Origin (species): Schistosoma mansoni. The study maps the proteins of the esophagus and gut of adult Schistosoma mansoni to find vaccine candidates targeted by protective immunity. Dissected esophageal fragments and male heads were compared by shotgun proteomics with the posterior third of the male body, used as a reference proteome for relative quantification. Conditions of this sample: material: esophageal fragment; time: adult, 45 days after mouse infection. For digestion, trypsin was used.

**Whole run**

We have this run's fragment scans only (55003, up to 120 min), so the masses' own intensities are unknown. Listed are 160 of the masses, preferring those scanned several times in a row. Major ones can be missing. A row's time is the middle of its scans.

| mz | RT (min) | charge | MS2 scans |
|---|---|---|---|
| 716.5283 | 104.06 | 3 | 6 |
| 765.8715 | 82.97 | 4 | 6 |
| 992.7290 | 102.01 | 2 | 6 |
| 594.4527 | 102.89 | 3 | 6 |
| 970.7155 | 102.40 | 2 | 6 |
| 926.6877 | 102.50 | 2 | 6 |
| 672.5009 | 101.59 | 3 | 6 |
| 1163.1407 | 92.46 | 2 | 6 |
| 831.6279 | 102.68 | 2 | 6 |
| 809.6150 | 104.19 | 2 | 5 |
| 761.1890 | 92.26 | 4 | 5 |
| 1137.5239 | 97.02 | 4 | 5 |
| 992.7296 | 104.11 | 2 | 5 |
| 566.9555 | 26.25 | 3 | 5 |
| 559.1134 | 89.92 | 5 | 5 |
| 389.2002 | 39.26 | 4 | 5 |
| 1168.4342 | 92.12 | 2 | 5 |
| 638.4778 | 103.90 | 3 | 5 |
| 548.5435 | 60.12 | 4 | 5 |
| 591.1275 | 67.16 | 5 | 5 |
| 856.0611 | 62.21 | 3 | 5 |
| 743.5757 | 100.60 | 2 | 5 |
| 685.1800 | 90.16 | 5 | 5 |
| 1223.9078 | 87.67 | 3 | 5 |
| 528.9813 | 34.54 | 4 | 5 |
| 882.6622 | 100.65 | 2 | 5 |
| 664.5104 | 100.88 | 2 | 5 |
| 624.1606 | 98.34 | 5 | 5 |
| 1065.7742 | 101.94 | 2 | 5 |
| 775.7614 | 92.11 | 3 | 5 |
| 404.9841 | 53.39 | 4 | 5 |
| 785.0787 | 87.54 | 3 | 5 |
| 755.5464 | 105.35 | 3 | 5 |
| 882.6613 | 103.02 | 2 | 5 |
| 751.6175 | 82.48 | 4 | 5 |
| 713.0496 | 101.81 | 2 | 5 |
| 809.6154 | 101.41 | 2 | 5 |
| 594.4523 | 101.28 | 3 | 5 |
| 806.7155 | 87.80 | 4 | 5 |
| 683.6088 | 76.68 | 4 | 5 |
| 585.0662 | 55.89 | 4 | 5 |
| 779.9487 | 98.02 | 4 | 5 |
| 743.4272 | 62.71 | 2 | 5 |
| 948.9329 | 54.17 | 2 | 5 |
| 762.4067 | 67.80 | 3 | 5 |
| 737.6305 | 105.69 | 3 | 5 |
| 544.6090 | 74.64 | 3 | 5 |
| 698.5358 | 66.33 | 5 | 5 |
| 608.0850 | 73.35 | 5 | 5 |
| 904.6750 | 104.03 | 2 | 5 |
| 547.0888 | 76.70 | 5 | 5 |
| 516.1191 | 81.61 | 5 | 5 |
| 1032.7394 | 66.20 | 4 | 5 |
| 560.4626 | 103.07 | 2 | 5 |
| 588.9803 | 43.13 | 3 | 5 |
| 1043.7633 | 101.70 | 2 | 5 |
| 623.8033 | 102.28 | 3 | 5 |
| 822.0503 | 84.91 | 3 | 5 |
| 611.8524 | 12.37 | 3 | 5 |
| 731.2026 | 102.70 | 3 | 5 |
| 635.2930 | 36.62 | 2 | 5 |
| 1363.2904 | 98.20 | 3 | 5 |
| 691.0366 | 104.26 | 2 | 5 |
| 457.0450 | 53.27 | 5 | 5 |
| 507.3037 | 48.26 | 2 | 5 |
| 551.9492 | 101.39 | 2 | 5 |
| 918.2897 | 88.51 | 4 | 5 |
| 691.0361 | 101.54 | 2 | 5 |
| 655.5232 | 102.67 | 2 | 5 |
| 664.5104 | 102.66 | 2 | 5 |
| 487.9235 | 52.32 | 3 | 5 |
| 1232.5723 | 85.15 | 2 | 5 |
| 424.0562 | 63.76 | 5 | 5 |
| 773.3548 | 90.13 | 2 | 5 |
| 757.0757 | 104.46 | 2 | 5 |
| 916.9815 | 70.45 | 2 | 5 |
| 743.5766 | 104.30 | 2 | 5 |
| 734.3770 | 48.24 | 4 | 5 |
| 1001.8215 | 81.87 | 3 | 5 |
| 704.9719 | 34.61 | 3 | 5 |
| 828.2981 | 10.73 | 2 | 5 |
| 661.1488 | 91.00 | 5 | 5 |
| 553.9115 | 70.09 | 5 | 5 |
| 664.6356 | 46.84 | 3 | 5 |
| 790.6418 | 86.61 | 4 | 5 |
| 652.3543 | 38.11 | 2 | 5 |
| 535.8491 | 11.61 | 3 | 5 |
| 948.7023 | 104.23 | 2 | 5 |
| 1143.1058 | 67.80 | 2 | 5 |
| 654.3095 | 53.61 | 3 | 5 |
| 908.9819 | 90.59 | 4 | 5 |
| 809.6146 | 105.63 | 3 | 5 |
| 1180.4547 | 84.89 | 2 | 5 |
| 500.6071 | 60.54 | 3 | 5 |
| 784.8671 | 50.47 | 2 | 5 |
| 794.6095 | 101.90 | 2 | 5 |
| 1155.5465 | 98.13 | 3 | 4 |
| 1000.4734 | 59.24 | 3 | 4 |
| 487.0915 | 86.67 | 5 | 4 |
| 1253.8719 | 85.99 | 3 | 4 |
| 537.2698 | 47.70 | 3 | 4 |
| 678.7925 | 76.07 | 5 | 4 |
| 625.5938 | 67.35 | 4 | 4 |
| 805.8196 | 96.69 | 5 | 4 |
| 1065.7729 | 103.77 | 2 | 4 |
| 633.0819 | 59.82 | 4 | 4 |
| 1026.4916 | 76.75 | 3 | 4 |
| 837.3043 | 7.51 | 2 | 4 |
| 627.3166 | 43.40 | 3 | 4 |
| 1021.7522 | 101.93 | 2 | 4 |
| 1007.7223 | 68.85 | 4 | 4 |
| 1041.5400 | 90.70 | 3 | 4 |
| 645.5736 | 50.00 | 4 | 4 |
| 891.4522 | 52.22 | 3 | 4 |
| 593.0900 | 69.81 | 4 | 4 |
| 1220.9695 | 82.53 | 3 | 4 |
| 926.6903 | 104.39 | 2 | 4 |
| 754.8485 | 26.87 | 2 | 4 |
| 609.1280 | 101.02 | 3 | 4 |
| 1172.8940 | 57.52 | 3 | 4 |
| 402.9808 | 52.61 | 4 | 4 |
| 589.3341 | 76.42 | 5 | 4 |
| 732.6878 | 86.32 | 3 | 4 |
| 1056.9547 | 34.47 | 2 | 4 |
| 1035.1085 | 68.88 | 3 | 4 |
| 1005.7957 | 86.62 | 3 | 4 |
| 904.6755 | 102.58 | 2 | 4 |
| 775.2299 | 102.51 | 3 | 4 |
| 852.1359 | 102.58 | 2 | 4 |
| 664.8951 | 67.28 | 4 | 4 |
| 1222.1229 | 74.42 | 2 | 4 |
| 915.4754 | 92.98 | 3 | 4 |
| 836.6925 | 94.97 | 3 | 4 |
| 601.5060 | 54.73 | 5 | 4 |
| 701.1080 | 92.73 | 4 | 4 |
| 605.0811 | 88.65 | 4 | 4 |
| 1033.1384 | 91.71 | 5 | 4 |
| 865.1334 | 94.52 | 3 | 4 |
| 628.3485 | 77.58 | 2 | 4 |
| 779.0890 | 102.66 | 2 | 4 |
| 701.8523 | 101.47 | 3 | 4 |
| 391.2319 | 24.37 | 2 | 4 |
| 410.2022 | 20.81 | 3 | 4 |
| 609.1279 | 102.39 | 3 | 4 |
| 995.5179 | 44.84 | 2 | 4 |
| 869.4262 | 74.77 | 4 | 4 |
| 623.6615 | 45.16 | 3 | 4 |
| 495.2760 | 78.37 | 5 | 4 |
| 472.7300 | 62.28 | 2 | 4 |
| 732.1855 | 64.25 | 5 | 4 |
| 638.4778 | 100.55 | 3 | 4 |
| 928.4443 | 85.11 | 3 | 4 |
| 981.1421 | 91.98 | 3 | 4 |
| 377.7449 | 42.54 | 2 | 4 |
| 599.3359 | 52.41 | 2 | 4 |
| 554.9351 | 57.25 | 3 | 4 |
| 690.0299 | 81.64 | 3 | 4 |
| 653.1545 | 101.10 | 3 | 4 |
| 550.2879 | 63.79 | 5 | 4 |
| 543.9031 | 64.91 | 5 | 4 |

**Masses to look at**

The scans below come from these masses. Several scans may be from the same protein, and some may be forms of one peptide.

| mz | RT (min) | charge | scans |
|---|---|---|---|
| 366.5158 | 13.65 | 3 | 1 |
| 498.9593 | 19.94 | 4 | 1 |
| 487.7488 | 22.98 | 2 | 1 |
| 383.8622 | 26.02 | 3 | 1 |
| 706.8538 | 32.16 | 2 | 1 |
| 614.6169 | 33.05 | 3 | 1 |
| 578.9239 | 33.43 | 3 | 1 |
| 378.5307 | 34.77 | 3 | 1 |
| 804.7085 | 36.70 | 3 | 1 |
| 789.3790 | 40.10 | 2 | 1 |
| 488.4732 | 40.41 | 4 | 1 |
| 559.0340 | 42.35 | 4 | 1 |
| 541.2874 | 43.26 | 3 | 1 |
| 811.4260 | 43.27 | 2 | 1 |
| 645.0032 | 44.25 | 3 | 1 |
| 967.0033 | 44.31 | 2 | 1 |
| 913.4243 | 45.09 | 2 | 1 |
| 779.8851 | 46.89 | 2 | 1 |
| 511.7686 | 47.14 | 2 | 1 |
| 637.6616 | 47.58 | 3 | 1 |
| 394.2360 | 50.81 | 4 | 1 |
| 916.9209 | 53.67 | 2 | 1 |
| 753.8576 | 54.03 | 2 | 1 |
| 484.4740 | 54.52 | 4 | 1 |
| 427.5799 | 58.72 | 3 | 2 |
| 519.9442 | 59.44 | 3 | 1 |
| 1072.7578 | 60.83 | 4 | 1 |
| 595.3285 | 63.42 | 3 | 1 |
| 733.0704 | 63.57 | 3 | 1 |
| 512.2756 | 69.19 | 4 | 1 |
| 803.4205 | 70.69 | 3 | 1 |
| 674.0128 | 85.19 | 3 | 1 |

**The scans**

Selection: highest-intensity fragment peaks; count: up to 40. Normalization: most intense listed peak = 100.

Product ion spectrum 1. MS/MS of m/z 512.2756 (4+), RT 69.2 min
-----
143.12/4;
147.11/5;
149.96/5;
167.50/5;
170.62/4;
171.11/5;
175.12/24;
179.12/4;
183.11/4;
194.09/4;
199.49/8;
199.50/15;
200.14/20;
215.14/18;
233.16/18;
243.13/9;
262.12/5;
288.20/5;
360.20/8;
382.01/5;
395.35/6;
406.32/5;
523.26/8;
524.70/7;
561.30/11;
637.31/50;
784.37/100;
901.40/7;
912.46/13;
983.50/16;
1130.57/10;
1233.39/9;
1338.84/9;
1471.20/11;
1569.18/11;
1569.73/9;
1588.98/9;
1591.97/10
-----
Assignment: VAKDFIELFAKFNYANR
Match confidence: 99%
Not ruled out: none found
Protein: Innexin (inx, G4V7R2)
Fragment assignments: a2 at 143.12; b2 at 171.11; y1 at 175.12; internal-AK at 200.14; internal-IE-CO at 215.14; internal-IE at 243.13; internal-FN at 262.12; y3 at 360.20; y4 at 523.26; b5 at 561.30; y5 at 637.31; y6 at 784.37; y7 at 912.46; y8 at 983.50; y9 at 1130.57

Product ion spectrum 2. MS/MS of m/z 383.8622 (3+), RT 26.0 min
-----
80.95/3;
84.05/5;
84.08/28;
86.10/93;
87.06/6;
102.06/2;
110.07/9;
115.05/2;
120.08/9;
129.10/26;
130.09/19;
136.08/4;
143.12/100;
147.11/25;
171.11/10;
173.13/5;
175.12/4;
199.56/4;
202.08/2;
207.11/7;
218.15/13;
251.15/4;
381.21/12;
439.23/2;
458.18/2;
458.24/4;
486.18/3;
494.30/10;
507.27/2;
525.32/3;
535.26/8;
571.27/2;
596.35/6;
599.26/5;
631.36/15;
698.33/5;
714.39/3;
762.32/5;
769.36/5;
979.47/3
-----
Assignment: GLGGSM[Oxidation]HLYAK
Match confidence: 99%
Not ruled out: none found
Protein: Pyruvate dehydrogenase E1 component subunit alpha (G4VT40)
Fragment assignments: K-NH3 immonium at 84.08; L/I immonium at 86.10; internal-GG-CO at 87.06; H immonium at 110.07; internal-GG at 115.05; y1-H2O at 129.10; y1-NH3 at 130.09; Y immonium at 136.08; a2 at 143.12; y1 at 147.11; b2 at 171.11; internal-GGS at 202.08; y2 at 218.15; internal-HL at 251.15; y3 at 381.21; y4 at 494.30; y5 at 631.36; y6-CH4SO at 714.39; b8 at 769.36; y9 at 979.47

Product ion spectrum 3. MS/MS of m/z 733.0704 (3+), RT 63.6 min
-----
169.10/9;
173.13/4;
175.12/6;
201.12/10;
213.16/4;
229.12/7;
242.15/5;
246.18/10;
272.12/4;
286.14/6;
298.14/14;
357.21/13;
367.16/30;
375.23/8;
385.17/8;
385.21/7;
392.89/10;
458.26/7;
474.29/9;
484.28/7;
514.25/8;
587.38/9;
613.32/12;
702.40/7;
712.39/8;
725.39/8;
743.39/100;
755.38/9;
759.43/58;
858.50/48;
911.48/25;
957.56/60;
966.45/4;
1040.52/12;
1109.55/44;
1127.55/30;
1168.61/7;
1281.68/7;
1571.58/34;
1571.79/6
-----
Assignment: DGLKTEVPAESIVVGDIVEVK
Match confidence: 99%
Not ruled out: none found
Protein: Sodium/potassium-transporting ATPase subunit alpha (G4VGA5)
Fragment assignments: internal-PA at 169.10; internal-SI-CO at 173.13; internal-SI at 201.12; internal-IV at 213.16; internal-EV at 229.12; y2 at 246.18; internal-VGD at 272.12; b3 at 286.14; internal-PAE at 298.14; y3-H2O at 357.21; y3 at 375.23; internal-PAES at 385.17; internal-VGDI at 385.21; internal-KTEV at 458.26; y4 at 474.29; y5 at 587.38; y6 at 702.40; b7-H2O at 725.39; b7 at 743.39; y7 at 759.43; y8 at 858.50; b9 at 911.48; y9 at 957.56; b10 at 1040.52; b11-H2O at 1109.55; b11 at 1127.55

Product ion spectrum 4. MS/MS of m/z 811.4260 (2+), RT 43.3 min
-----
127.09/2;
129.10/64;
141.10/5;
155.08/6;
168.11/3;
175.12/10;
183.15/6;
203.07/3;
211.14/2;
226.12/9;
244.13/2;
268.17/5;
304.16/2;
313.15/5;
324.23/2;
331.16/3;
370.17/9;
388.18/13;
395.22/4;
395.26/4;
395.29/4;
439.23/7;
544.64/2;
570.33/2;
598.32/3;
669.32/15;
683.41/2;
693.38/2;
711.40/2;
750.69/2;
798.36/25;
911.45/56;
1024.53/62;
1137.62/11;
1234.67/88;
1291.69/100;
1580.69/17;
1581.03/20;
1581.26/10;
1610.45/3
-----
Assignment: SDKGPILLETETYR
Match confidence: 99%
Not ruled out: none found
Protein: Pyruvate dehydrogenase E1 component subunit alpha (G4VT40)
Fragment assignments: internal-GP-CO at 127.09; internal-GP at 155.08; y1 at 175.12; internal-PI-CO at 183.15; b2 at 203.07; internal-PI at 211.14; internal-DK at 244.13; internal-GPI at 268.17; b3-H2O at 313.15; internal-PIL at 324.23; b3 at 331.16; b4-H2O at 370.17; b4 at 388.18; y3 at 439.23; a6 at 570.33; b6 at 598.32; y5 at 669.32; a7 at 683.41; b7 at 711.40; y6 at 798.36; y7 at 911.45; y8 at 1024.53; y9 at 1137.62; y10 at 1234.67; y11 at 1291.69

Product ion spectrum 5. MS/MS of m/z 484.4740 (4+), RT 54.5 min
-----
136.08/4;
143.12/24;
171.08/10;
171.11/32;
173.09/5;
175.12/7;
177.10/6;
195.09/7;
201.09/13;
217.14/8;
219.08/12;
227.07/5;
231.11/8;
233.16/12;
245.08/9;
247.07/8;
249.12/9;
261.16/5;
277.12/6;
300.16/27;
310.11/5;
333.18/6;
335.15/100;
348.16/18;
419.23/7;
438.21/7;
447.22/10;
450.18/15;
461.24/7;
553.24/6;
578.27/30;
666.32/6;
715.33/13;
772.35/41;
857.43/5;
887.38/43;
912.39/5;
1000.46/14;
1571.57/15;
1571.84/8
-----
Assignment: VAEFLEDMIDGHKDC[Carbamidomethyl]R
Match confidence: 99%
Not ruled out: none found
Protein: Innexin (inx, G4V7R2)
Fragment assignments: a2 at 143.12; b2 at 171.11; internal-AE-CO at 173.09; y1 at 175.12; internal-GH at 195.09; internal-AE at 201.09; internal-DM-CO at 219.08; internal-ED-H2O at 227.07; internal-FL-CO at 233.16; internal-ED at 245.08; internal-DM at 247.07; internal-EF-CO at 249.12; internal-FL at 261.16; internal-EF at 277.12; b3 at 300.16; internal-DGH at 310.11; y2 at 335.15; internal-AEF at 348.16; a4 at 419.23; internal-DGHK at 438.21; b4 at 447.22; y3 at 450.18; internal-AEFL at 461.24; y4 at 578.27; y5 at 715.33; y6 at 772.35; y7 at 887.38; y8 at 1000.46

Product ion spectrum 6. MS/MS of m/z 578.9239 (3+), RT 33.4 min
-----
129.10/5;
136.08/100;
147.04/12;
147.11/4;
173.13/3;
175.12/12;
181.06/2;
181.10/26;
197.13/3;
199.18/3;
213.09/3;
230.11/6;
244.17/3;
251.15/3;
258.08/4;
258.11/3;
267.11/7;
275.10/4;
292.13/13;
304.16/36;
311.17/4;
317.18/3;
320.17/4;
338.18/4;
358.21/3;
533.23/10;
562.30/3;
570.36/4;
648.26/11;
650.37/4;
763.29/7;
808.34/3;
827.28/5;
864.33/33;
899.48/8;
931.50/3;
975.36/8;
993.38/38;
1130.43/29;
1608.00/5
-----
Assignment: YQLSIHETDDNDER
Match confidence: 99%
Not ruled out: none found
Protein: Sodium/potassium-transporting ATPase subunit alpha (G4VGA5)
Fragment assignments: Y immonium at 136.08; y1 at 175.12; internal-IH at 251.15; internal-HE at 267.11; b2-NH3 at 275.10; b2 at 292.13; y2 at 304.16; internal-SIH-H2O at 320.17; internal-SIH at 338.18; y4 at 533.23; y5 at 648.26; y6 at 763.29; y7 at 864.33; y8-H2O at 975.36; y8 at 993.38; y9 at 1130.43

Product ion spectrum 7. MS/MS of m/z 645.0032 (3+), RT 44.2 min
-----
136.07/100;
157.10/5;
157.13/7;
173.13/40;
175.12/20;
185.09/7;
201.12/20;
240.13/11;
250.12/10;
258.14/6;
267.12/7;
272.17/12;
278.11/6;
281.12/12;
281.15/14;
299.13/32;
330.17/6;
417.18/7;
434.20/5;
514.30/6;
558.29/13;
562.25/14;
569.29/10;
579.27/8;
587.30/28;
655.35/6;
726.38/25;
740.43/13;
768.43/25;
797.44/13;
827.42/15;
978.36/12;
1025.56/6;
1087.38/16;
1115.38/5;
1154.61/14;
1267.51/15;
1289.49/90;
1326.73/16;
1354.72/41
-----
Assignment: SLEKEPLKDGSGIPSNYV
Match confidence: 90%
Not ruled out: none found
Protein: Innexin (inx, G4V7R2)
Fragment assignments: Y immonium at 136.07; internal-PS-CO at 157.10; a2 at 173.13; internal-PS at 185.09; b2 at 201.12; internal-EK-H2O at 240.13; internal-NY-CO at 250.12; internal-EK at 258.14; internal-NY at 278.11; internal-PSN-H2O at 281.12; y2 at 281.15; internal-PSN at 299.13; b3 at 330.17; y5-NH3 at 562.25; b5-H2O at 569.29; y5 at 579.27; b5 at 587.30; b7 at 797.44; a13 at 1326.73; b13 at 1354.72

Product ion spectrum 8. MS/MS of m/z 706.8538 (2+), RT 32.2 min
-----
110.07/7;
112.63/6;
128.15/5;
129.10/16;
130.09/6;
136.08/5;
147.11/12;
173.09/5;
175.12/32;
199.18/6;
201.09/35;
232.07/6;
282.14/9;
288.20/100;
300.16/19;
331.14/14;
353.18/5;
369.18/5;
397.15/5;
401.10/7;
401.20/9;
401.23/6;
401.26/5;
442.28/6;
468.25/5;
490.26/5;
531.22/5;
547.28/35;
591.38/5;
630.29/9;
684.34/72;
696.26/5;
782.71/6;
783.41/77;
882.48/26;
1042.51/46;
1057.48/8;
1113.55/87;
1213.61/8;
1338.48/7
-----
Assignment: EAVAC[Carbamidomethyl]VVHGSDLR
Match confidence: 99%
Not ruled out: none found
Protein: Sodium/potassium-transporting ATPase subunit alpha (G4VGA5)
Fragment assignments: H immonium at 110.07; a2 at 173.09; y1 at 175.12; b2 at 201.09; internal-AC[Carbamidomethyl] at 232.07; b3-H2O at 282.14; y2 at 288.20; b3 at 300.16; internal-VAC[Carbamidomethyl] at 331.14; b4-H2O at 353.18; internal-HGSD at 397.15; y4 at 490.26; b5 at 531.22; y5 at 547.28; b6 at 630.29; y6 at 684.34; y7 at 783.41; y8 at 882.48; y9 at 1042.51; y10 at 1113.55

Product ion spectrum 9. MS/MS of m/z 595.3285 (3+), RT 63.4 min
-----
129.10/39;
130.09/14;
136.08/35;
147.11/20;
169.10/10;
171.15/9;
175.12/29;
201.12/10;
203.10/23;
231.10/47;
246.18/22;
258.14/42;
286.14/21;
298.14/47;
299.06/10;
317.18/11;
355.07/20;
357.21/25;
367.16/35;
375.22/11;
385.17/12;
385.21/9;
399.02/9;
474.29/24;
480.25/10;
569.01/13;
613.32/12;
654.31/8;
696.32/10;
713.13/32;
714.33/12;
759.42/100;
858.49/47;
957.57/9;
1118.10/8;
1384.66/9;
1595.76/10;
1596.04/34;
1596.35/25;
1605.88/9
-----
Relative to scan 3, this peptide measures about 413.23 Da lighter. Shared peaks include scan 3's y2, y3, y4, y7, y8 and y9. Moved by the same mass: that scan's b11 to 714.33 (b7 here).
Assignment: TEVPAESIVVGDIVEVK
Match confidence: 99%
Not ruled out: none found
Protein: Sodium/potassium-transporting ATPase subunit alpha (G4VGA5)
Fragment assignments: y1-H2O at 129.10; y1-NH3 at 130.09; y1 at 147.11; internal-PA at 169.10; internal-SI at 201.12; a2 at 203.10; b2 at 231.10; y2 at 246.18; internal-GDI at 286.14; internal-PAE at 298.14; y3-H2O at 357.21; y3 at 375.22; internal-PAES at 385.17; internal-VGDI at 385.21; y4 at 474.29; b5-H2O at 480.25; b7-H2O at 696.32; b7 at 714.33; y7 at 759.42; y8 at 858.49; y9 at 957.57

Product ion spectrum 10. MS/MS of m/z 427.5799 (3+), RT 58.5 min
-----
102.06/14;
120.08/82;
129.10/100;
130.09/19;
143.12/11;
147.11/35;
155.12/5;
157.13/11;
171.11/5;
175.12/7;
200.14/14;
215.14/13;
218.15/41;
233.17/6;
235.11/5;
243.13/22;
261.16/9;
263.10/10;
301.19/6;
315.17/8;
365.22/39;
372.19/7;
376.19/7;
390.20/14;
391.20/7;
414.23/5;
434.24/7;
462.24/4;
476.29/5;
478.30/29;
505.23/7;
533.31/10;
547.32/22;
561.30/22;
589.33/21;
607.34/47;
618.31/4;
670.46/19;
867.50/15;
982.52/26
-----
Against scan 1, the neutral mass is about 765.36 Da lighter. Recurring here: that scan's b2 and b5. Shifted by that mass: that scan's y8 to 218.15 (y2 here), y9 to 365.22 (y3 here).
Assignment: VAKDFIELFAK
Match confidence: 99%
Not ruled out: none found
Protein: Innexin (inx, G4V7R2)
Fragment assignments: E immonium at 102.06; F immonium at 120.08; y1-H2O at 129.10; y1-NH3 at 130.09; a2 at 143.12; y1 at 147.11; b2 at 171.11; y2-H2O at 200.14; internal-IE-CO at 215.14; y2 at 218.15; internal-FI-CO at 233.17; internal-DF-CO at 235.11; internal-IE at 243.13; internal-FI at 261.16; internal-DF at 263.10; internal-AKD at 315.17; y3 at 365.22; internal-FIE-H2O at 372.19; internal-DFI at 376.19; internal-FIE at 390.20; internal-KDF at 391.20; b4 at 414.23; internal-AKDF at 462.24; y4 at 478.30; internal-DFIE at 505.23; a5 at 533.31; b5 at 561.30; y5-H2O at 589.33; y5 at 607.34; y7 at 867.50; y8 at 982.52

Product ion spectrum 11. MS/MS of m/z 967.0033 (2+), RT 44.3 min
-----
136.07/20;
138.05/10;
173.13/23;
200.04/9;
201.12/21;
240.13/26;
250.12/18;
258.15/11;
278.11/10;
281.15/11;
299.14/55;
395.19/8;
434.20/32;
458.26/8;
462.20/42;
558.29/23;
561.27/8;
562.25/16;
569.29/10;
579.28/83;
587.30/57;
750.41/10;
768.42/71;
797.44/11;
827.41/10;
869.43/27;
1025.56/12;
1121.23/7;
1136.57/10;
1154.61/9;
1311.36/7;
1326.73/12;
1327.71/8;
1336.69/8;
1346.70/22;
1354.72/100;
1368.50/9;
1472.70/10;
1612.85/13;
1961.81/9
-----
Same neutral mass as scan 7, at another charge and at about the same time. Recurring here: scan 7's b2, b5, b7, b13, y2 and y5.
Assignment: SLEKEPLKDGSGIPSNYV
Match confidence: 90%
Not ruled out: none found
Protein: Innexin (inx, G4V7R2)
Fragment assignments: Y immonium at 136.07; a2 at 173.13; b2 at 201.12; internal-EK-H2O at 240.13; internal-NY-CO at 250.12; internal-EK at 258.15; internal-NY at 278.11; y2 at 281.15; internal-PSN at 299.14; y3 at 395.19; b4 at 458.26; internal-PSNY at 462.20; y5-H2O at 561.27; y5-NH3 at 562.25; b5-H2O at 569.29; y5 at 579.28; b5 at 587.30; b7 at 797.44; y11 at 1136.57; a13 at 1326.73; y13 at 1346.70; b13 at 1354.72

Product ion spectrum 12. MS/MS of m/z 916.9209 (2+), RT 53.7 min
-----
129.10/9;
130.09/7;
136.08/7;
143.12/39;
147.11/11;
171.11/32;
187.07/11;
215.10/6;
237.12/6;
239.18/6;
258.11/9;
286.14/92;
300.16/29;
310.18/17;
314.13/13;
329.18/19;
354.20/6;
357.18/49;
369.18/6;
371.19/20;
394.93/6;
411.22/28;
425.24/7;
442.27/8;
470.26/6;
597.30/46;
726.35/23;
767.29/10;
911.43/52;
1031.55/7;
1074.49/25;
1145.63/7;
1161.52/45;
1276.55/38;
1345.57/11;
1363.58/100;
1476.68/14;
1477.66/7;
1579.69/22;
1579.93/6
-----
Assignment: AVDALSDSYGQEWTYK
Match confidence: 99%
Not ruled out: none found
Protein: Sodium/potassium-transporting ATPase subunit alpha (G4VGA5)
Fragment assignments: y1-H2O at 129.10; y1-NH3 at 130.09; Y immonium at 136.08; a2 at 143.12; y1 at 147.11; b2 at 171.11; internal-DA at 187.07; internal-VD at 215.10; internal-QE at 258.11; b3 at 286.14; internal-DAL at 300.16; y2 at 310.18; a4 at 329.18; b4 at 357.18; y3 at 411.22; a5 at 442.27; b5 at 470.26; y4 at 597.30; y5 at 726.35; y7 at 911.43; y8 at 1074.49; y9 at 1161.52; y10 at 1276.55; y11-H2O at 1345.57; y11 at 1363.58; y12 at 1476.68

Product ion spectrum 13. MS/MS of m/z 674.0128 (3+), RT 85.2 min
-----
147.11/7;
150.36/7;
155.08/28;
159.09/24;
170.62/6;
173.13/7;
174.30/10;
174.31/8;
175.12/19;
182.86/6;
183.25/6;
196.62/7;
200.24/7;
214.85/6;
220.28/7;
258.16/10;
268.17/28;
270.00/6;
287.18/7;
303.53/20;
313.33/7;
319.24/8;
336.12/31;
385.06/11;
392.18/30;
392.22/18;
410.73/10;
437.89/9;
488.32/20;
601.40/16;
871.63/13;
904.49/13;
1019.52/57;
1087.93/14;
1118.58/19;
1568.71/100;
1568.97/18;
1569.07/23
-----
Assignment: GDYIPGLWVDGMDILTVR
Match confidence: 90%
Not ruled out: none found
Protein: Pyruvate dehydrogenase E1 component subunit alpha (G4VT40)
Fragment assignments: W immonium at 159.09; y1 at 175.12; internal-IPG at 268.17; b3 at 336.12; internal-DYI at 392.18; y4 at 488.32; y5 at 601.40; y8 at 904.49; y9 at 1019.52; y10 at 1118.58

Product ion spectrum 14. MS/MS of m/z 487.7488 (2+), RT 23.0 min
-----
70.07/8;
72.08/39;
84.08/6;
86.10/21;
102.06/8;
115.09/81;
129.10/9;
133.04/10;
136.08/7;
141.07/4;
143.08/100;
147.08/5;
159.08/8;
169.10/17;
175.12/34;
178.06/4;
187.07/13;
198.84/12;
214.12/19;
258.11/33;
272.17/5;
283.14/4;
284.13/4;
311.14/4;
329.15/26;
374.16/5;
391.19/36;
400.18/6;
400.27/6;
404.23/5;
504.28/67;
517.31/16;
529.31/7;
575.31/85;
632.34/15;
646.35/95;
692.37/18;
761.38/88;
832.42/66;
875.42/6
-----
Assignment: AAADAAISER
Match confidence: 99%
Not ruled out: none found
Protein: Innexin (inx, G4V7R2)
Fragment assignments: L/I immonium at 86.10; E immonium at 102.06; a2 at 115.09; b2 at 143.08; internal-AD-CO at 159.08; y1 at 175.12; internal-AD at 187.07; b3 at 214.12; internal-AAD at 258.11; b4-H2O at 311.14; b4 at 329.15; y3-NH3 at 374.16; y3 at 391.19; b5 at 400.18; y4 at 504.28; y5 at 575.31; y6 at 646.35; y7 at 761.38; y8 at 832.42

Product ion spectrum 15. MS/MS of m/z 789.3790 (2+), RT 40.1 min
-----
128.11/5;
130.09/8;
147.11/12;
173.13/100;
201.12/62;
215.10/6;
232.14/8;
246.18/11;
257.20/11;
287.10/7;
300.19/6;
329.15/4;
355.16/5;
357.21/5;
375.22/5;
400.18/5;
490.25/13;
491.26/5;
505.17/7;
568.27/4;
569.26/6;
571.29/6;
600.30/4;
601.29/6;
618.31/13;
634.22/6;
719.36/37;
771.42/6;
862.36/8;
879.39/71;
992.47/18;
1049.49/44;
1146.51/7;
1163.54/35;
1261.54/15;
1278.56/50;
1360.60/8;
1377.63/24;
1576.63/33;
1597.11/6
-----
Assignment: SIVDNGLC[Carbamidomethyl]TQDEVK
Match confidence: 99%
Not ruled out: none found
Protein: Pyruvate dehydrogenase E1 component subunit alpha (G4VT40)
Fragment assignments: y1-NH3 at 130.09; y1 at 147.11; a2 at 173.13; b2 at 201.12; internal-VD at 215.10; y2 at 246.18; internal-DNG at 287.10; b3 at 300.19; internal-VDN at 329.15; y3-H2O at 357.21; y3 at 375.22; internal-DNGL at 400.18; y4 at 490.25; internal-C[Carbamidomethyl]TQD at 505.17; b6-H2O at 568.27; b6-NH3 at 569.26; y5-H2O at 600.30; y5-NH3 at 601.29; y5 at 618.31; y6 at 719.36; y7-NH3 at 862.36; y7 at 879.39; y8 at 992.47; y9 at 1049.49; y10-NH3 at 1146.51; y10 at 1163.54; y11-NH3 at 1261.54; y11 at 1278.56; y12-NH3 at 1360.60; y12 at 1377.63

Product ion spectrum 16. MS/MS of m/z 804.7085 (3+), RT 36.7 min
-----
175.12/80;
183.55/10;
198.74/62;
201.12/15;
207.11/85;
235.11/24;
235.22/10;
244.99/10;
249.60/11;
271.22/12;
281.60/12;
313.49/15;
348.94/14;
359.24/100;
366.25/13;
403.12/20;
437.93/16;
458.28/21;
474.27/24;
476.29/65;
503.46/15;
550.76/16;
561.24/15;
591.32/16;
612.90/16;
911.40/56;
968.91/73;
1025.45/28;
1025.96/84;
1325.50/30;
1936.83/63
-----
Assignment: SFKLDSTPANETEC[Carbamidomethyl]SRDDALR
Match confidence: 90%
Not ruled out: none found
Protein: Pyruvate dehydrogenase E1 component subunit alpha (G4VT40)
Fragment assignments: y1 at 175.12; a2 at 207.11; b2 at 235.11; y3 at 359.24; b4-H2O at 458.28; y4 at 474.27; b4 at 476.29; y9++ at 561.24; b5 at 591.32; y16++ at 911.40; y17++ at 968.91; y18++ at 1025.45; y17 at 1936.83

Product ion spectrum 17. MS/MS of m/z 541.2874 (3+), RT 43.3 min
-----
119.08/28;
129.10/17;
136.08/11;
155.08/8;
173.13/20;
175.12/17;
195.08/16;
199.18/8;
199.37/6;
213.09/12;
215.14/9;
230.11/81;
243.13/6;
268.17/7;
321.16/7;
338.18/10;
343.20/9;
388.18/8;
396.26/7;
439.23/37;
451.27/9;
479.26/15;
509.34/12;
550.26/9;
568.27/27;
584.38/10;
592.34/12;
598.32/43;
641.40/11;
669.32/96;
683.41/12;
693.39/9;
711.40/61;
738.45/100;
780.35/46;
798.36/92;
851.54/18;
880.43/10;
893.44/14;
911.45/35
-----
The same neutral mass as scan 4, in a different charge state and at about the same time. The peaks in common include that scan's b4, b6, b7, y1, y3, y5, y6 and y7.
Assignment: SDKGPILLETETYR
Match confidence: 99%
Not ruled out: none found
Protein: Pyruvate dehydrogenase E1 component subunit alpha (G4VT40)
Fragment assignments: Y immonium at 136.08; internal-GP at 155.08; y1 at 175.12; internal-LE-CO at 215.14; internal-LE at 243.13; internal-GPI at 268.17; y2-NH3 at 321.16; y2 at 338.18; b4 at 388.18; internal-KGPI at 396.26; y3 at 439.23; y4-H2O at 550.26; y4 at 568.27; b6 at 598.32; y5 at 669.32; a7 at 683.41; b7-H2O at 693.39; b7 at 711.40; y6-H2O at 780.35; y6 at 798.36; y7-H2O at 893.44; y7 at 911.45
Another precursor seems to contribute: TQLPGPGGIIK [z=2] - b2 at 230.11; b3 at 343.20; y6 at 584.38; y7 at 641.40; y8 at 738.45; y9 at 851.54

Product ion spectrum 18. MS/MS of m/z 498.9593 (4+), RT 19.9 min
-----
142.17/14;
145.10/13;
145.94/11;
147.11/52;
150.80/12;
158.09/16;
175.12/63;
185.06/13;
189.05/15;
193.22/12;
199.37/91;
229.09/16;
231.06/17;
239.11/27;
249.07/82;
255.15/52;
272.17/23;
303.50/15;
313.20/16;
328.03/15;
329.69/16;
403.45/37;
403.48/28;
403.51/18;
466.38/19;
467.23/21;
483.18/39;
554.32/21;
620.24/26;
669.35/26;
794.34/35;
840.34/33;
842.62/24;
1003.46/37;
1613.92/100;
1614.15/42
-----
Assignment: HTEDHVETHVENGSTADD
Match confidence: 60%
Not ruled out: none found
Protein: Acidic leucine-rich nuclear phosphoprotein 32-related protein (SMV0119, Q86QS6), if the peptide is right
Fragment assignments: y2-H2O at 231.06; b2 at 239.11; y2 at 249.07; b4 at 483.18; b5 at 620.24

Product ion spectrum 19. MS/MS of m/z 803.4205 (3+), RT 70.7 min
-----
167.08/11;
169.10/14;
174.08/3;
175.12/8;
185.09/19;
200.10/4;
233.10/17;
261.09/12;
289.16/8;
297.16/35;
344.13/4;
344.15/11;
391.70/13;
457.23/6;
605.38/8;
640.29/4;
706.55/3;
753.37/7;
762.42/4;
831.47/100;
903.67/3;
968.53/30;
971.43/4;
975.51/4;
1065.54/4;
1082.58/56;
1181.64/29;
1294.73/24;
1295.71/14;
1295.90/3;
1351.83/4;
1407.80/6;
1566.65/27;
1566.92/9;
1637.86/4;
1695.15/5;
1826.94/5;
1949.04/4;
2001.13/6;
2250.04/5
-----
Assignment: EMTPAQIDDILVNHPEIVFAR
Match confidence: 90%
Not ruled out: none found
Protein: Sodium/potassium-transporting ATPase subunit alpha (G4VGA5)
Fragment assignments: internal-PA at 169.10; y1 at 175.12; internal-AQ at 200.10; a2 at 233.10; b2 at 261.09; internal-PAQ at 297.16; b3-H2O at 344.13; internal-IDD at 344.15; internal-IDDI at 457.23; y5 at 605.38; internal-PAQIDD at 640.29; y7 at 831.47; y8 at 968.53; y9-NH3 at 1065.54; y9 at 1082.58; y10 at 1181.64; y11 at 1294.73; y12 at 1407.80; y14 at 1637.86

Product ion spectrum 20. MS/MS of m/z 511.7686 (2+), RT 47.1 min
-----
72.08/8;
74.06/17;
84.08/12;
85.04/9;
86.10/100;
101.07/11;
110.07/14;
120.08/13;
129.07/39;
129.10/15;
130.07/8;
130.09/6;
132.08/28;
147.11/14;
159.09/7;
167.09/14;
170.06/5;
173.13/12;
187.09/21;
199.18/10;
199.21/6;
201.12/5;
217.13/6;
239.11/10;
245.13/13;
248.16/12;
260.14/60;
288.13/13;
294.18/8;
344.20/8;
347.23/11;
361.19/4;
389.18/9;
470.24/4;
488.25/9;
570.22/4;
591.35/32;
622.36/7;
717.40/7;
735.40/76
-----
Assignment: TWGSPFVTK
Match confidence: 99%
Not ruled out: none found
Protein: Pyruvate dehydrogenase E1 component subunit alpha (G4VT40)
Fragment assignments: V immonium at 72.08; a1 at 74.06; K-NH3 immonium at 84.08; F immonium at 120.08; y1-H2O at 129.10; y1-NH3 at 130.09; y1 at 147.11; W immonium at 159.09; internal-VT-CO at 173.13; internal-VT at 201.12; internal-PF-CO at 217.13; internal-PF at 245.13; y2 at 248.16; a2 at 260.14; b2 at 288.13; internal-PFV at 344.20; y3 at 347.23; internal-GSPF at 389.18; y5 at 591.35; y7-H2O at 717.40; y7 at 735.40

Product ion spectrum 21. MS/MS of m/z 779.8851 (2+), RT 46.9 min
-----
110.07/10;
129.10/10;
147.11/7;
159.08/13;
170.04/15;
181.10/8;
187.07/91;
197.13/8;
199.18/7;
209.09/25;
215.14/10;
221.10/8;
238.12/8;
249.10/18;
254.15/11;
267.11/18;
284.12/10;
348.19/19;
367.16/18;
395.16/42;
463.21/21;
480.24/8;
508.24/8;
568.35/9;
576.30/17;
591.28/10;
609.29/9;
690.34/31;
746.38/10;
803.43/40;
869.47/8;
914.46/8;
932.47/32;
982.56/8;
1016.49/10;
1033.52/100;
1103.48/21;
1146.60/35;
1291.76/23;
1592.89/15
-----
Assignment: EPGEITELNLDNSK
Match confidence: 99%
Not ruled out: none found
Protein: Acidic leucine-rich nuclear phosphoprotein 32-related protein (SMV0119, Q86QS6)
Fragment assignments: y1-H2O at 129.10; y1 at 147.11; internal-GE-CO at 159.08; internal-GE at 187.07; internal-IT-H2O at 197.13; b2-H2O at 209.09; internal-IT at 215.14; b3 at 284.12; y3 at 348.19; b4-H2O at 395.16; y4 at 463.21; b5-H2O at 508.24; y5 at 576.30; b6-H2O at 609.29; y6 at 690.34; y7 at 803.43; y8-H2O at 914.46; y8 at 932.47; y9-NH3 at 1016.49; y9 at 1033.52; y10 at 1146.60

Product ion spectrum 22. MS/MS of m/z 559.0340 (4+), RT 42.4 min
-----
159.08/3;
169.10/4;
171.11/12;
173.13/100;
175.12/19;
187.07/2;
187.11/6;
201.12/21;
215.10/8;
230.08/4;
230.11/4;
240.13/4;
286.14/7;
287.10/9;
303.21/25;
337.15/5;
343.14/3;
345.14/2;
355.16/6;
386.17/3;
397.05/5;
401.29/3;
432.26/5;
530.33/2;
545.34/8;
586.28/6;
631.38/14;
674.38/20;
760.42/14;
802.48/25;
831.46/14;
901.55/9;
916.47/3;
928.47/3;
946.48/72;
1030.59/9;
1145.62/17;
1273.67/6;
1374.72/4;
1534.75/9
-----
Relative to scan 15, the neutral mass is about 655.36 Da heavier. Shared peaks include that scan's b2. Shifted by that mass: that scan's y1 to 802.48 (y6 here), y2 to 901.55 (y7 here), y3 to 1030.59 (y8 here), y4 to 1145.62 (y9 here), y5 to 1273.67 (y10 here).
Assignment: SIVDNGLC[Carbamidomethyl]TQDEVKEIEKR
Match confidence: 99%
Not ruled out: none found
Protein: Pyruvate dehydrogenase E1 component subunit alpha (G4VT40)
Fragment assignments: a2 at 173.13; y1 at 175.12; internal-VD-CO at 187.11; b2 at 201.12; internal-VD at 215.10; internal-DN at 230.08; internal-TQ at 230.11; internal-DNG at 287.10; y2 at 303.21; internal-TQD at 345.14; internal-VDNG at 386.17; y3 at 432.26; y4 at 545.34; b6 at 586.28; y5 at 674.38; y6 at 802.48; y7 at 901.55; y8 at 1030.59; y9 at 1145.62; y10 at 1273.67; y11 at 1374.72; y12 at 1534.75
Another precursor seems to contribute: AVDAETELLR [z=2] - b2 at 171.11; b3 at 286.14; y3 at 401.29; y4 at 530.33; y5 at 631.38; y6 at 760.42; y7 at 831.46; y8 at 946.48

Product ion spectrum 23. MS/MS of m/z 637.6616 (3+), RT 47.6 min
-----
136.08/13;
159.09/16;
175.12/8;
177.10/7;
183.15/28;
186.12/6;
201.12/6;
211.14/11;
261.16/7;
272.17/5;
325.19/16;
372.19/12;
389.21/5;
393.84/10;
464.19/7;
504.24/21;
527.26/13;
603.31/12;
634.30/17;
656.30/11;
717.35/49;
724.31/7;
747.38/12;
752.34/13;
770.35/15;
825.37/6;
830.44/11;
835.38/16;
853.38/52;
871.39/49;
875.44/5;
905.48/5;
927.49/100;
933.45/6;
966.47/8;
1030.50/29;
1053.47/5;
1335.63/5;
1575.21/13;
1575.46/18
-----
Assignment: EFLHENTIPINVDQNK
Match confidence: 99%
Not ruled out: none found
Protein: SHSP domain-containing protein (A0A3Q0KMT1)
Fragment assignments: internal-IP-CO at 183.15; internal-IP at 211.14; y2 at 261.16; internal-PIN at 325.19; b3-H2O at 372.19; y3 at 389.21; y4 at 504.24; b4 at 527.26; y5 at 603.31; b5 at 656.30; y6 at 717.35; b6-H2O at 752.34; b6 at 770.35; y7 at 830.44; b7-H2O at 853.38; b7 at 871.39; y8 at 927.49; b8-H2O at 966.47

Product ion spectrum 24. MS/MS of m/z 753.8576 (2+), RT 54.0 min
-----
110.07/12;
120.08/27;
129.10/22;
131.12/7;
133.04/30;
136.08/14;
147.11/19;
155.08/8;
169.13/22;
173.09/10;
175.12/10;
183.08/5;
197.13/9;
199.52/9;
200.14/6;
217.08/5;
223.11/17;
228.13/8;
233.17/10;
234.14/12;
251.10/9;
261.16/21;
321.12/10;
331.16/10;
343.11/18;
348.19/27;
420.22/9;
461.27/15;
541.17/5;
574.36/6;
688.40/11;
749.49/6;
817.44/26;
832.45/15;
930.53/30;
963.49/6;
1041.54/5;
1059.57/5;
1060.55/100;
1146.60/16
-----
Assignment: EAC[Carbamidomethyl]SELENLINSK
Match confidence: 99%
Not ruled out: none found
Protein: GST N-terminal domain-containing protein (A0A5K4F3L7)
Fragment assignments: y1-H2O at 129.10; C(cam) immonium at 133.04; y1 at 147.11; a2 at 173.09; b2-H2O at 183.08; y2 at 234.14; y3-NH3 at 331.16; b3-H2O at 343.11; y3 at 348.19; y4 at 461.27; y5 at 574.36; y6 at 688.40; y7 at 817.44; y8 at 930.53; y9 at 1059.57; y10 at 1146.60

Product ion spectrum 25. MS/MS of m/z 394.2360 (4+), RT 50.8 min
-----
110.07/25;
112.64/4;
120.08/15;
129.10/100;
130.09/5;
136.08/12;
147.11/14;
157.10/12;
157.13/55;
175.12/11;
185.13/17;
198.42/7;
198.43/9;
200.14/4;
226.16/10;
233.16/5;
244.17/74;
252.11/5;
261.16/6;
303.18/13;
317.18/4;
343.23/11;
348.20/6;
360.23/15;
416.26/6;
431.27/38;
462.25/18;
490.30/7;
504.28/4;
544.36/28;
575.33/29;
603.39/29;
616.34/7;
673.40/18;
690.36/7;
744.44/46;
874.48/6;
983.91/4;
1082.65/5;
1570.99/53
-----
Assignment: GVPIHNIVAELAGRK
Match confidence: 99%
Not ruled out: none found
Protein: Pyruvate dehydrogenase E1 component subunit alpha (G4VT40)
Fragment assignments: H immonium at 110.07; a2 at 129.10; y1-NH3 at 130.09; y1 at 147.11; b2 at 157.10; internal-LA-CO at 157.13; internal-LA at 185.13; a3 at 226.16; internal-HN at 252.11; internal-PIH at 348.20; y3 at 360.23; y4 at 431.27; internal-PIHN at 462.25; y5 at 544.36; internal-PIHNI at 575.33; y6 at 673.40; y7 at 744.44

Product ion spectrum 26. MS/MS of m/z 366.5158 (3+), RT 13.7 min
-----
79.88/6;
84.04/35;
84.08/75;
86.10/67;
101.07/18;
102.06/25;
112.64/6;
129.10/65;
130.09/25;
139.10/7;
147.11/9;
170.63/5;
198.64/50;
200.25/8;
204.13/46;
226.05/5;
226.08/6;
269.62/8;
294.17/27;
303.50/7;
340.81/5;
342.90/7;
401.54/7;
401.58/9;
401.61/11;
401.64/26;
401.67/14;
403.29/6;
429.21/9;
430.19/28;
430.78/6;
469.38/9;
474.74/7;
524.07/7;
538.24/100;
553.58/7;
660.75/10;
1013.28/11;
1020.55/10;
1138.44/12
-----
Assignment: RHEDIQDGK
Match confidence: 99%
Not ruled out: none found
Protein: Acidic leucine-rich nuclear phosphoprotein 32-related protein (SMV0119, Q86QS6)
Fragment assignments: E-H2O immonium at 84.04; K-NH3 immonium at 84.08; L/I immonium at 86.10; Q immonium at 101.07; E immonium at 102.06; y1-H2O at 129.10; y1-NH3 at 130.09; y1 at 147.11; y2 at 204.13; b4++ at 269.62; b2 at 294.17; y4-H2O at 429.21; y4-NH3 at 430.19; b4 at 538.24

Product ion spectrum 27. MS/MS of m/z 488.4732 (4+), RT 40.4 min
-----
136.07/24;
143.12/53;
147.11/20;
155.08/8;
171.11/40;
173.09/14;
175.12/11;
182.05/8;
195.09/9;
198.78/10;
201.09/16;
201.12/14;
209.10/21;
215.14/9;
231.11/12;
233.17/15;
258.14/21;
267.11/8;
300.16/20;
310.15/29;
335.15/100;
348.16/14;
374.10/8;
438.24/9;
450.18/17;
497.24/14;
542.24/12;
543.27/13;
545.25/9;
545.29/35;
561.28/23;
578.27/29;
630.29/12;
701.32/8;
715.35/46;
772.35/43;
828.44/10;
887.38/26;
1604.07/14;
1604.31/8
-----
Against scan 5, the neutral mass is about 16.00 Da heavier. Shared peaks include that scan's b2, b3, y1, y2, y3, y4, y6 and y7.
Assignment: VAEFLEDM[Oxidation]IDGHKDC[Carbamidomethyl]R
Match confidence: 99%
Not ruled out: none found
Protein: Innexin (inx, G4V7R2)
Fragment assignments: a2 at 143.12; b2 at 171.11; internal-AE-CO at 173.09; y1 at 175.12; internal-GH at 195.09; internal-AE at 201.09; b3 at 300.16; y2 at 335.15; internal-AEF at 348.16; y3 at 450.18; y4 at 578.27; y6 at 772.35; y7 at 887.38

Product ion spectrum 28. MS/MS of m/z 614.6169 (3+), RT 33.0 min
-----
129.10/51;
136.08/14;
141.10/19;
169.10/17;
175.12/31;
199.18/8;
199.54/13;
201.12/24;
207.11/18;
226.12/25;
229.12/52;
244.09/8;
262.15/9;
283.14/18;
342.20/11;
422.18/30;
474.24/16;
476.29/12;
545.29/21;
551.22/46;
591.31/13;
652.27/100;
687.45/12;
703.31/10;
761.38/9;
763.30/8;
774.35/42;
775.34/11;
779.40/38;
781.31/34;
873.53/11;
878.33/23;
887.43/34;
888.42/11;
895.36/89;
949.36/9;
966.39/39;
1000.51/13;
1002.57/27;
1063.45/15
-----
Compared with scan 16, this peptide measures about 570.27 Da lighter. Recurring here: that scan's b4, b5 and y1.
Assignment: SFKLDSTPANETEC[Carbamidomethyl]SR
Match confidence: 99%
Not ruled out: none found
Protein: Pyruvate dehydrogenase E1 component subunit alpha (G4VT40)
Fragment assignments: internal-PA-CO at 141.10; internal-PA at 169.10; y1 at 175.12; internal-LD-CO at 201.12; a2 at 207.11; internal-LD at 229.12; internal-NE at 244.09; y2 at 262.15; internal-PAN at 283.14; y3 at 422.18; b9++ at 474.24; b4 at 476.29; y4 at 551.22; b5 at 591.31; y5 at 652.27; b7-H2O at 761.38; y6-H2O at 763.30; b7 at 779.40; y6 at 781.31; y7-NH3 at 878.33; y7 at 895.36; y8-NH3 at 949.36; y8 at 966.39; y9 at 1063.45

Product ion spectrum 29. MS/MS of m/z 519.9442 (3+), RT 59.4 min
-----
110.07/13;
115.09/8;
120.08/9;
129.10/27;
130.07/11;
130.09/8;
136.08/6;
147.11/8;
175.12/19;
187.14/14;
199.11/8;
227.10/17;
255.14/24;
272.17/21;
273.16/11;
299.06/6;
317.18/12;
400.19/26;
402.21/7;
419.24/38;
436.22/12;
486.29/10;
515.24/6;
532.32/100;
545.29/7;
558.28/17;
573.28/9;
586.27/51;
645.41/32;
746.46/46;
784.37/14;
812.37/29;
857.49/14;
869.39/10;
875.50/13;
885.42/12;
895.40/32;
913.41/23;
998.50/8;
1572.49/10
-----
Assignment: AGRDWPETILFPR
Match confidence: 99%
Not ruled out: none found
Protein: Innexin (inx, G4V7R2)
Fragment assignments: F immonium at 120.08; y1 at 175.12; internal-PE-CO at 199.11; internal-PE at 227.10; y2-NH3 at 255.14; y2 at 272.17; b4 at 400.19; y3-NH3 at 402.21; y3 at 419.24; internal-GRDW at 515.24; y4 at 532.32; a5 at 558.28; b5 at 586.27; y5 at 645.41; y6 at 746.46; a7 at 784.37; b7 at 812.37; y7-H2O at 857.49; y7 at 875.50; a8 at 885.42; b8-H2O at 895.40; b8 at 913.41

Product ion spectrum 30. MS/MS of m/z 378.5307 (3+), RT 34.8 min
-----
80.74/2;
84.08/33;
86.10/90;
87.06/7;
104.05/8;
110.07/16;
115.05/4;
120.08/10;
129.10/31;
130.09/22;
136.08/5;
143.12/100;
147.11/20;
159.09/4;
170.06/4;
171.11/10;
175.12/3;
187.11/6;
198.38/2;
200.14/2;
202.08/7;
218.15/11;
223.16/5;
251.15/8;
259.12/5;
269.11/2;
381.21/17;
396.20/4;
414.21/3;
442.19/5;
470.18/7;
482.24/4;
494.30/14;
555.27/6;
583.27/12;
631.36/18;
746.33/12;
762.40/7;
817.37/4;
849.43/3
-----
Against scan 2, the neutral mass is about 15.99 Da lighter. Recurring here: that scan's b2, y1, y2, y3, y4 and y5.
Assignment: GLGGSMHLYAK
Match confidence: 99%
Not ruled out: none found
Protein: Pyruvate dehydrogenase E1 component subunit alpha (G4VT40)
Fragment assignments: K-NH3 immonium at 84.08; L/I immonium at 86.10; internal-GG-CO at 87.06; M immonium at 104.05; H immonium at 110.07; internal-GG at 115.05; y1-H2O at 129.10; y1-NH3 at 130.09; Y immonium at 136.08; a2 at 143.12; y1 at 147.11; b2 at 171.11; a3 at 200.14; internal-GGS at 202.08; y2 at 218.15; internal-HL-CO at 223.16; internal-HL at 251.15; internal-MH at 269.11; y3 at 381.21; internal-HLY at 414.21; y9++ at 482.24; y4 at 494.30; y5 at 631.36; y6 at 762.40; y7 at 849.43

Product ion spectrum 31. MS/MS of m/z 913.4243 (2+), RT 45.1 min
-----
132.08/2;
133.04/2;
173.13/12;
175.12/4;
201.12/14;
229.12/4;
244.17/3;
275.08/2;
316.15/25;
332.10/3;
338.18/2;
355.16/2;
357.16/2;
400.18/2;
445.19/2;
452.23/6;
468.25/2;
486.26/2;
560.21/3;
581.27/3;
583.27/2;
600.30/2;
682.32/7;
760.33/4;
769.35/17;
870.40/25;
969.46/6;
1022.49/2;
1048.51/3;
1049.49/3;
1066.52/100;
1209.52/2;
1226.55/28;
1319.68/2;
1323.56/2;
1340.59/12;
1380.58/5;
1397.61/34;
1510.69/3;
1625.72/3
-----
Assignment: SLDLGNC[Carbamidomethyl]PVTSTENYR
Match confidence: 99%
Not ruled out: none found
Protein: Acidic leucine-rich nuclear phosphoprotein 32-related protein (SMV0119, Q86QS6)
Fragment assignments: C(cam) immonium at 133.04; a2 at 173.13; y1 at 175.12; b2 at 201.12; internal-LD at 229.12; internal-NC[Carbamidomethyl] at 275.08; b3 at 316.15; internal-GNC[Carbamidomethyl] at 332.10; y2 at 338.18; internal-C[Carbamidomethyl]PV at 357.16; internal-DLGN at 400.18; internal-LGNC[Carbamidomethyl] at 445.19; y3 at 452.23; b5-H2O at 468.25; b5 at 486.26; y4 at 581.27; b6-NH3 at 583.27; b6 at 600.30; y5 at 682.32; b7 at 760.33; y6 at 769.35; y7 at 870.40; y8 at 969.46; y9-H2O at 1048.51; y9-NH3 at 1049.49; y9 at 1066.52; y10-NH3 at 1209.52; y10 at 1226.55; y11-NH3 at 1323.56; y11 at 1340.59; y12-NH3 at 1380.58; y12 at 1397.61; y13 at 1510.69; y14 at 1625.72

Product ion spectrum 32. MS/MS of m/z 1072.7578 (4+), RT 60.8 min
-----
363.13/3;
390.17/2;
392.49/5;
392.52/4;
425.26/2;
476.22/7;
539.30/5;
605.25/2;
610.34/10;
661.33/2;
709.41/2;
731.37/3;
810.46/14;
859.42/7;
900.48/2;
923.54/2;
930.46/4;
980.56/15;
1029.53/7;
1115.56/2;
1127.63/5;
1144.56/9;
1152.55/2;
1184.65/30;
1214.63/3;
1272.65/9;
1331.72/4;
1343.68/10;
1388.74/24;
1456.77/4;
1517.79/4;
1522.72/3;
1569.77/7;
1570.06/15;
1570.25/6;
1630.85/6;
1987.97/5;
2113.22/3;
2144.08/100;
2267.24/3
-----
Assignment: SM[Oxidation]QLGKPYETNSAVTAM[Oxidation]SNQENEDLEGFGFGLTVANHIR
Match confidence: 90%
Not ruled out: none found
Protein: Innexin (inx, G4V7R2)
Fragment assignments: b3 at 363.13; internal-PYE at 390.17; y3 at 425.26; b4 at 476.22; y4 at 539.30; internal-PYETN at 605.25; y5 at 610.34; b6 at 661.33; y6 at 709.41; y7 at 810.46; y8 at 923.54; y9 at 980.56; y10 at 1127.63; y11 at 1184.65; y12 at 1331.72; y13 at 1388.74; y14 at 1517.79; b14 at 1522.72; y15 at 1630.85

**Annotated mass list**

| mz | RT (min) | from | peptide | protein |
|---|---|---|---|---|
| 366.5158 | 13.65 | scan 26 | RHEDIQDGK | SMV0119 |
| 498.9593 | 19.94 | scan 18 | HTEDHVETHVENGSTADD (uncertain) | SMV0119, if the peptide is right |
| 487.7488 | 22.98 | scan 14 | AAADAAISER | inx |
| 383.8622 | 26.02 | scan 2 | GLGGSM[Oxidation]HLYAK | Pyruvate dehydrogenase E1 component subunit alpha (G4VT40) |
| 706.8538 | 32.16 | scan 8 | EAVAC[Carbamidomethyl]VVHGSDLR | Sodium/potassium-transporting ATPase subunit alpha (G4VGA5) |
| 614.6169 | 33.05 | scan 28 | SFKLDSTPANETEC[Carbamidomethyl]SR | Pyruvate dehydrogenase E1 component subunit alpha (G4VT40) |
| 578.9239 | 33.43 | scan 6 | YQLSIHETDDNDER | Sodium/potassium-transporting ATPase subunit alpha (G4VGA5) |
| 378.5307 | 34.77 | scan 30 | GLGGSMHLYAK | Pyruvate dehydrogenase E1 component subunit alpha (G4VT40) |
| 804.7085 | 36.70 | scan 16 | SFKLDSTPANETEC[Carbamidomethyl]SRDDALR | Pyruvate dehydrogenase E1 component subunit alpha (G4VT40) |
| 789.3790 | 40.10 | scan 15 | SIVDNGLC[Carbamidomethyl]TQDEVK | Pyruvate dehydrogenase E1 component subunit alpha (G4VT40) |
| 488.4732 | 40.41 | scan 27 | VAEFLEDM[Oxidation]IDGHKDC[Carbamidomethyl]R | inx |
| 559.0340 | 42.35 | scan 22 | SIVDNGLC[Carbamidomethyl]TQDEVKEIEKR | Pyruvate dehydrogenase E1 component subunit alpha (G4VT40) |
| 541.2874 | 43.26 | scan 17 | SDKGPILLETETYR | Pyruvate dehydrogenase E1 component subunit alpha (G4VT40) |
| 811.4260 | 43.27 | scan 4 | SDKGPILLETETYR | Pyruvate dehydrogenase E1 component subunit alpha (G4VT40) |
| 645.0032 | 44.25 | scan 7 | SLEKEPLKDGSGIPSNYV | inx |
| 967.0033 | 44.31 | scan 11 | SLEKEPLKDGSGIPSNYV | inx |
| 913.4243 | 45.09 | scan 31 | SLDLGNC[Carbamidomethyl]PVTSTENYR | SMV0119 |
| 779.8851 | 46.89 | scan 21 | EPGEITELNLDNSK | SMV0119 |
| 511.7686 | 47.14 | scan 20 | TWGSPFVTK | Pyruvate dehydrogenase E1 component subunit alpha (G4VT40) |
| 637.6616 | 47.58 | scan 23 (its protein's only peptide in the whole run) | EFLHENTIPINVDQNK | SHSP domain-containing protein (A0A3Q0KMT1) (rests on one peptide) |
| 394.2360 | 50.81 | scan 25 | GVPIHNIVAELAGRK | Pyruvate dehydrogenase E1 component subunit alpha (G4VT40) |
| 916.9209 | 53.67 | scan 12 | AVDALSDSYGQEWTYK | Sodium/potassium-transporting ATPase subunit alpha (G4VGA5) |
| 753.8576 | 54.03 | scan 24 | EAC[Carbamidomethyl]SELENLINSK | GST N-terminal domain-containing protein (A0A5K4F3L7) |
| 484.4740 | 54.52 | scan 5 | VAEFLEDMIDGHKDC[Carbamidomethyl]R | inx |
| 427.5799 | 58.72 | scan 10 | VAKDFIELFAK | inx |
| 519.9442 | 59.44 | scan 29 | AGRDWPETILFPR | inx |
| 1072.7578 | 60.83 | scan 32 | SM[Oxidation]QLGKPYETNSAVTAM[Oxidation]SNQENEDLEGFGFGLTVANHIR | inx |
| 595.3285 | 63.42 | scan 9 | TEVPAESIVVGDIVEVK | Sodium/potassium-transporting ATPase subunit alpha (G4VGA5) |
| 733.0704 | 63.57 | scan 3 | DGLKTEVPAESIVVGDIVEVK | Sodium/potassium-transporting ATPase subunit alpha (G4VGA5) |
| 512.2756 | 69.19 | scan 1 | VAKDFIELFAKFNYANR | inx |
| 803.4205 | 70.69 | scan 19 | EMTPAQIDDILVNHPEIVFAR | Sodium/potassium-transporting ATPase subunit alpha (G4VGA5) |
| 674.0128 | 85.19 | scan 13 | GDYIPGLWVDGMDILTVR | Pyruvate dehydrogenase E1 component subunit alpha (G4VT40) |

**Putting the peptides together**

- Scans 1, 5, 7, 10, 11, 14, 27, 29 and 32: 7 peptides of Innexin (inx, G4V7R2). These scans cover residues 2-18, 146-155, 165-180, 246-297 and 441-458 of its 458 residues.
- Scans 2, 4, 13, 15, 16, 17, 20, 22, 25, 28 and 30: 9 peptides of Pyruvate dehydrogenase E1 component subunit alpha (G4VT40). These scans cover residues 42-62, 127-141, 147-157, 245-262, 274-287, 322-340 and 384-392 of its 393 residues.
- Scans 3, 6, 8, 9, 12 and 19: 6 peptides of Sodium/potassium-transporting ATPase subunit alpha (G4VGA5). These scans cover residues 168-188, 482-495, 652-685 and 887-902 of its 1016 residues.
- Scans 21, 26 and 31: 3 peptides of Acidic leucine-rich nuclear phosphoprotein 32-related protein (SMV0119, Q86QS6). These scans cover residues 15-28, 114-129 and 236-244 of its 275 residues. Scan 18 may belong here too.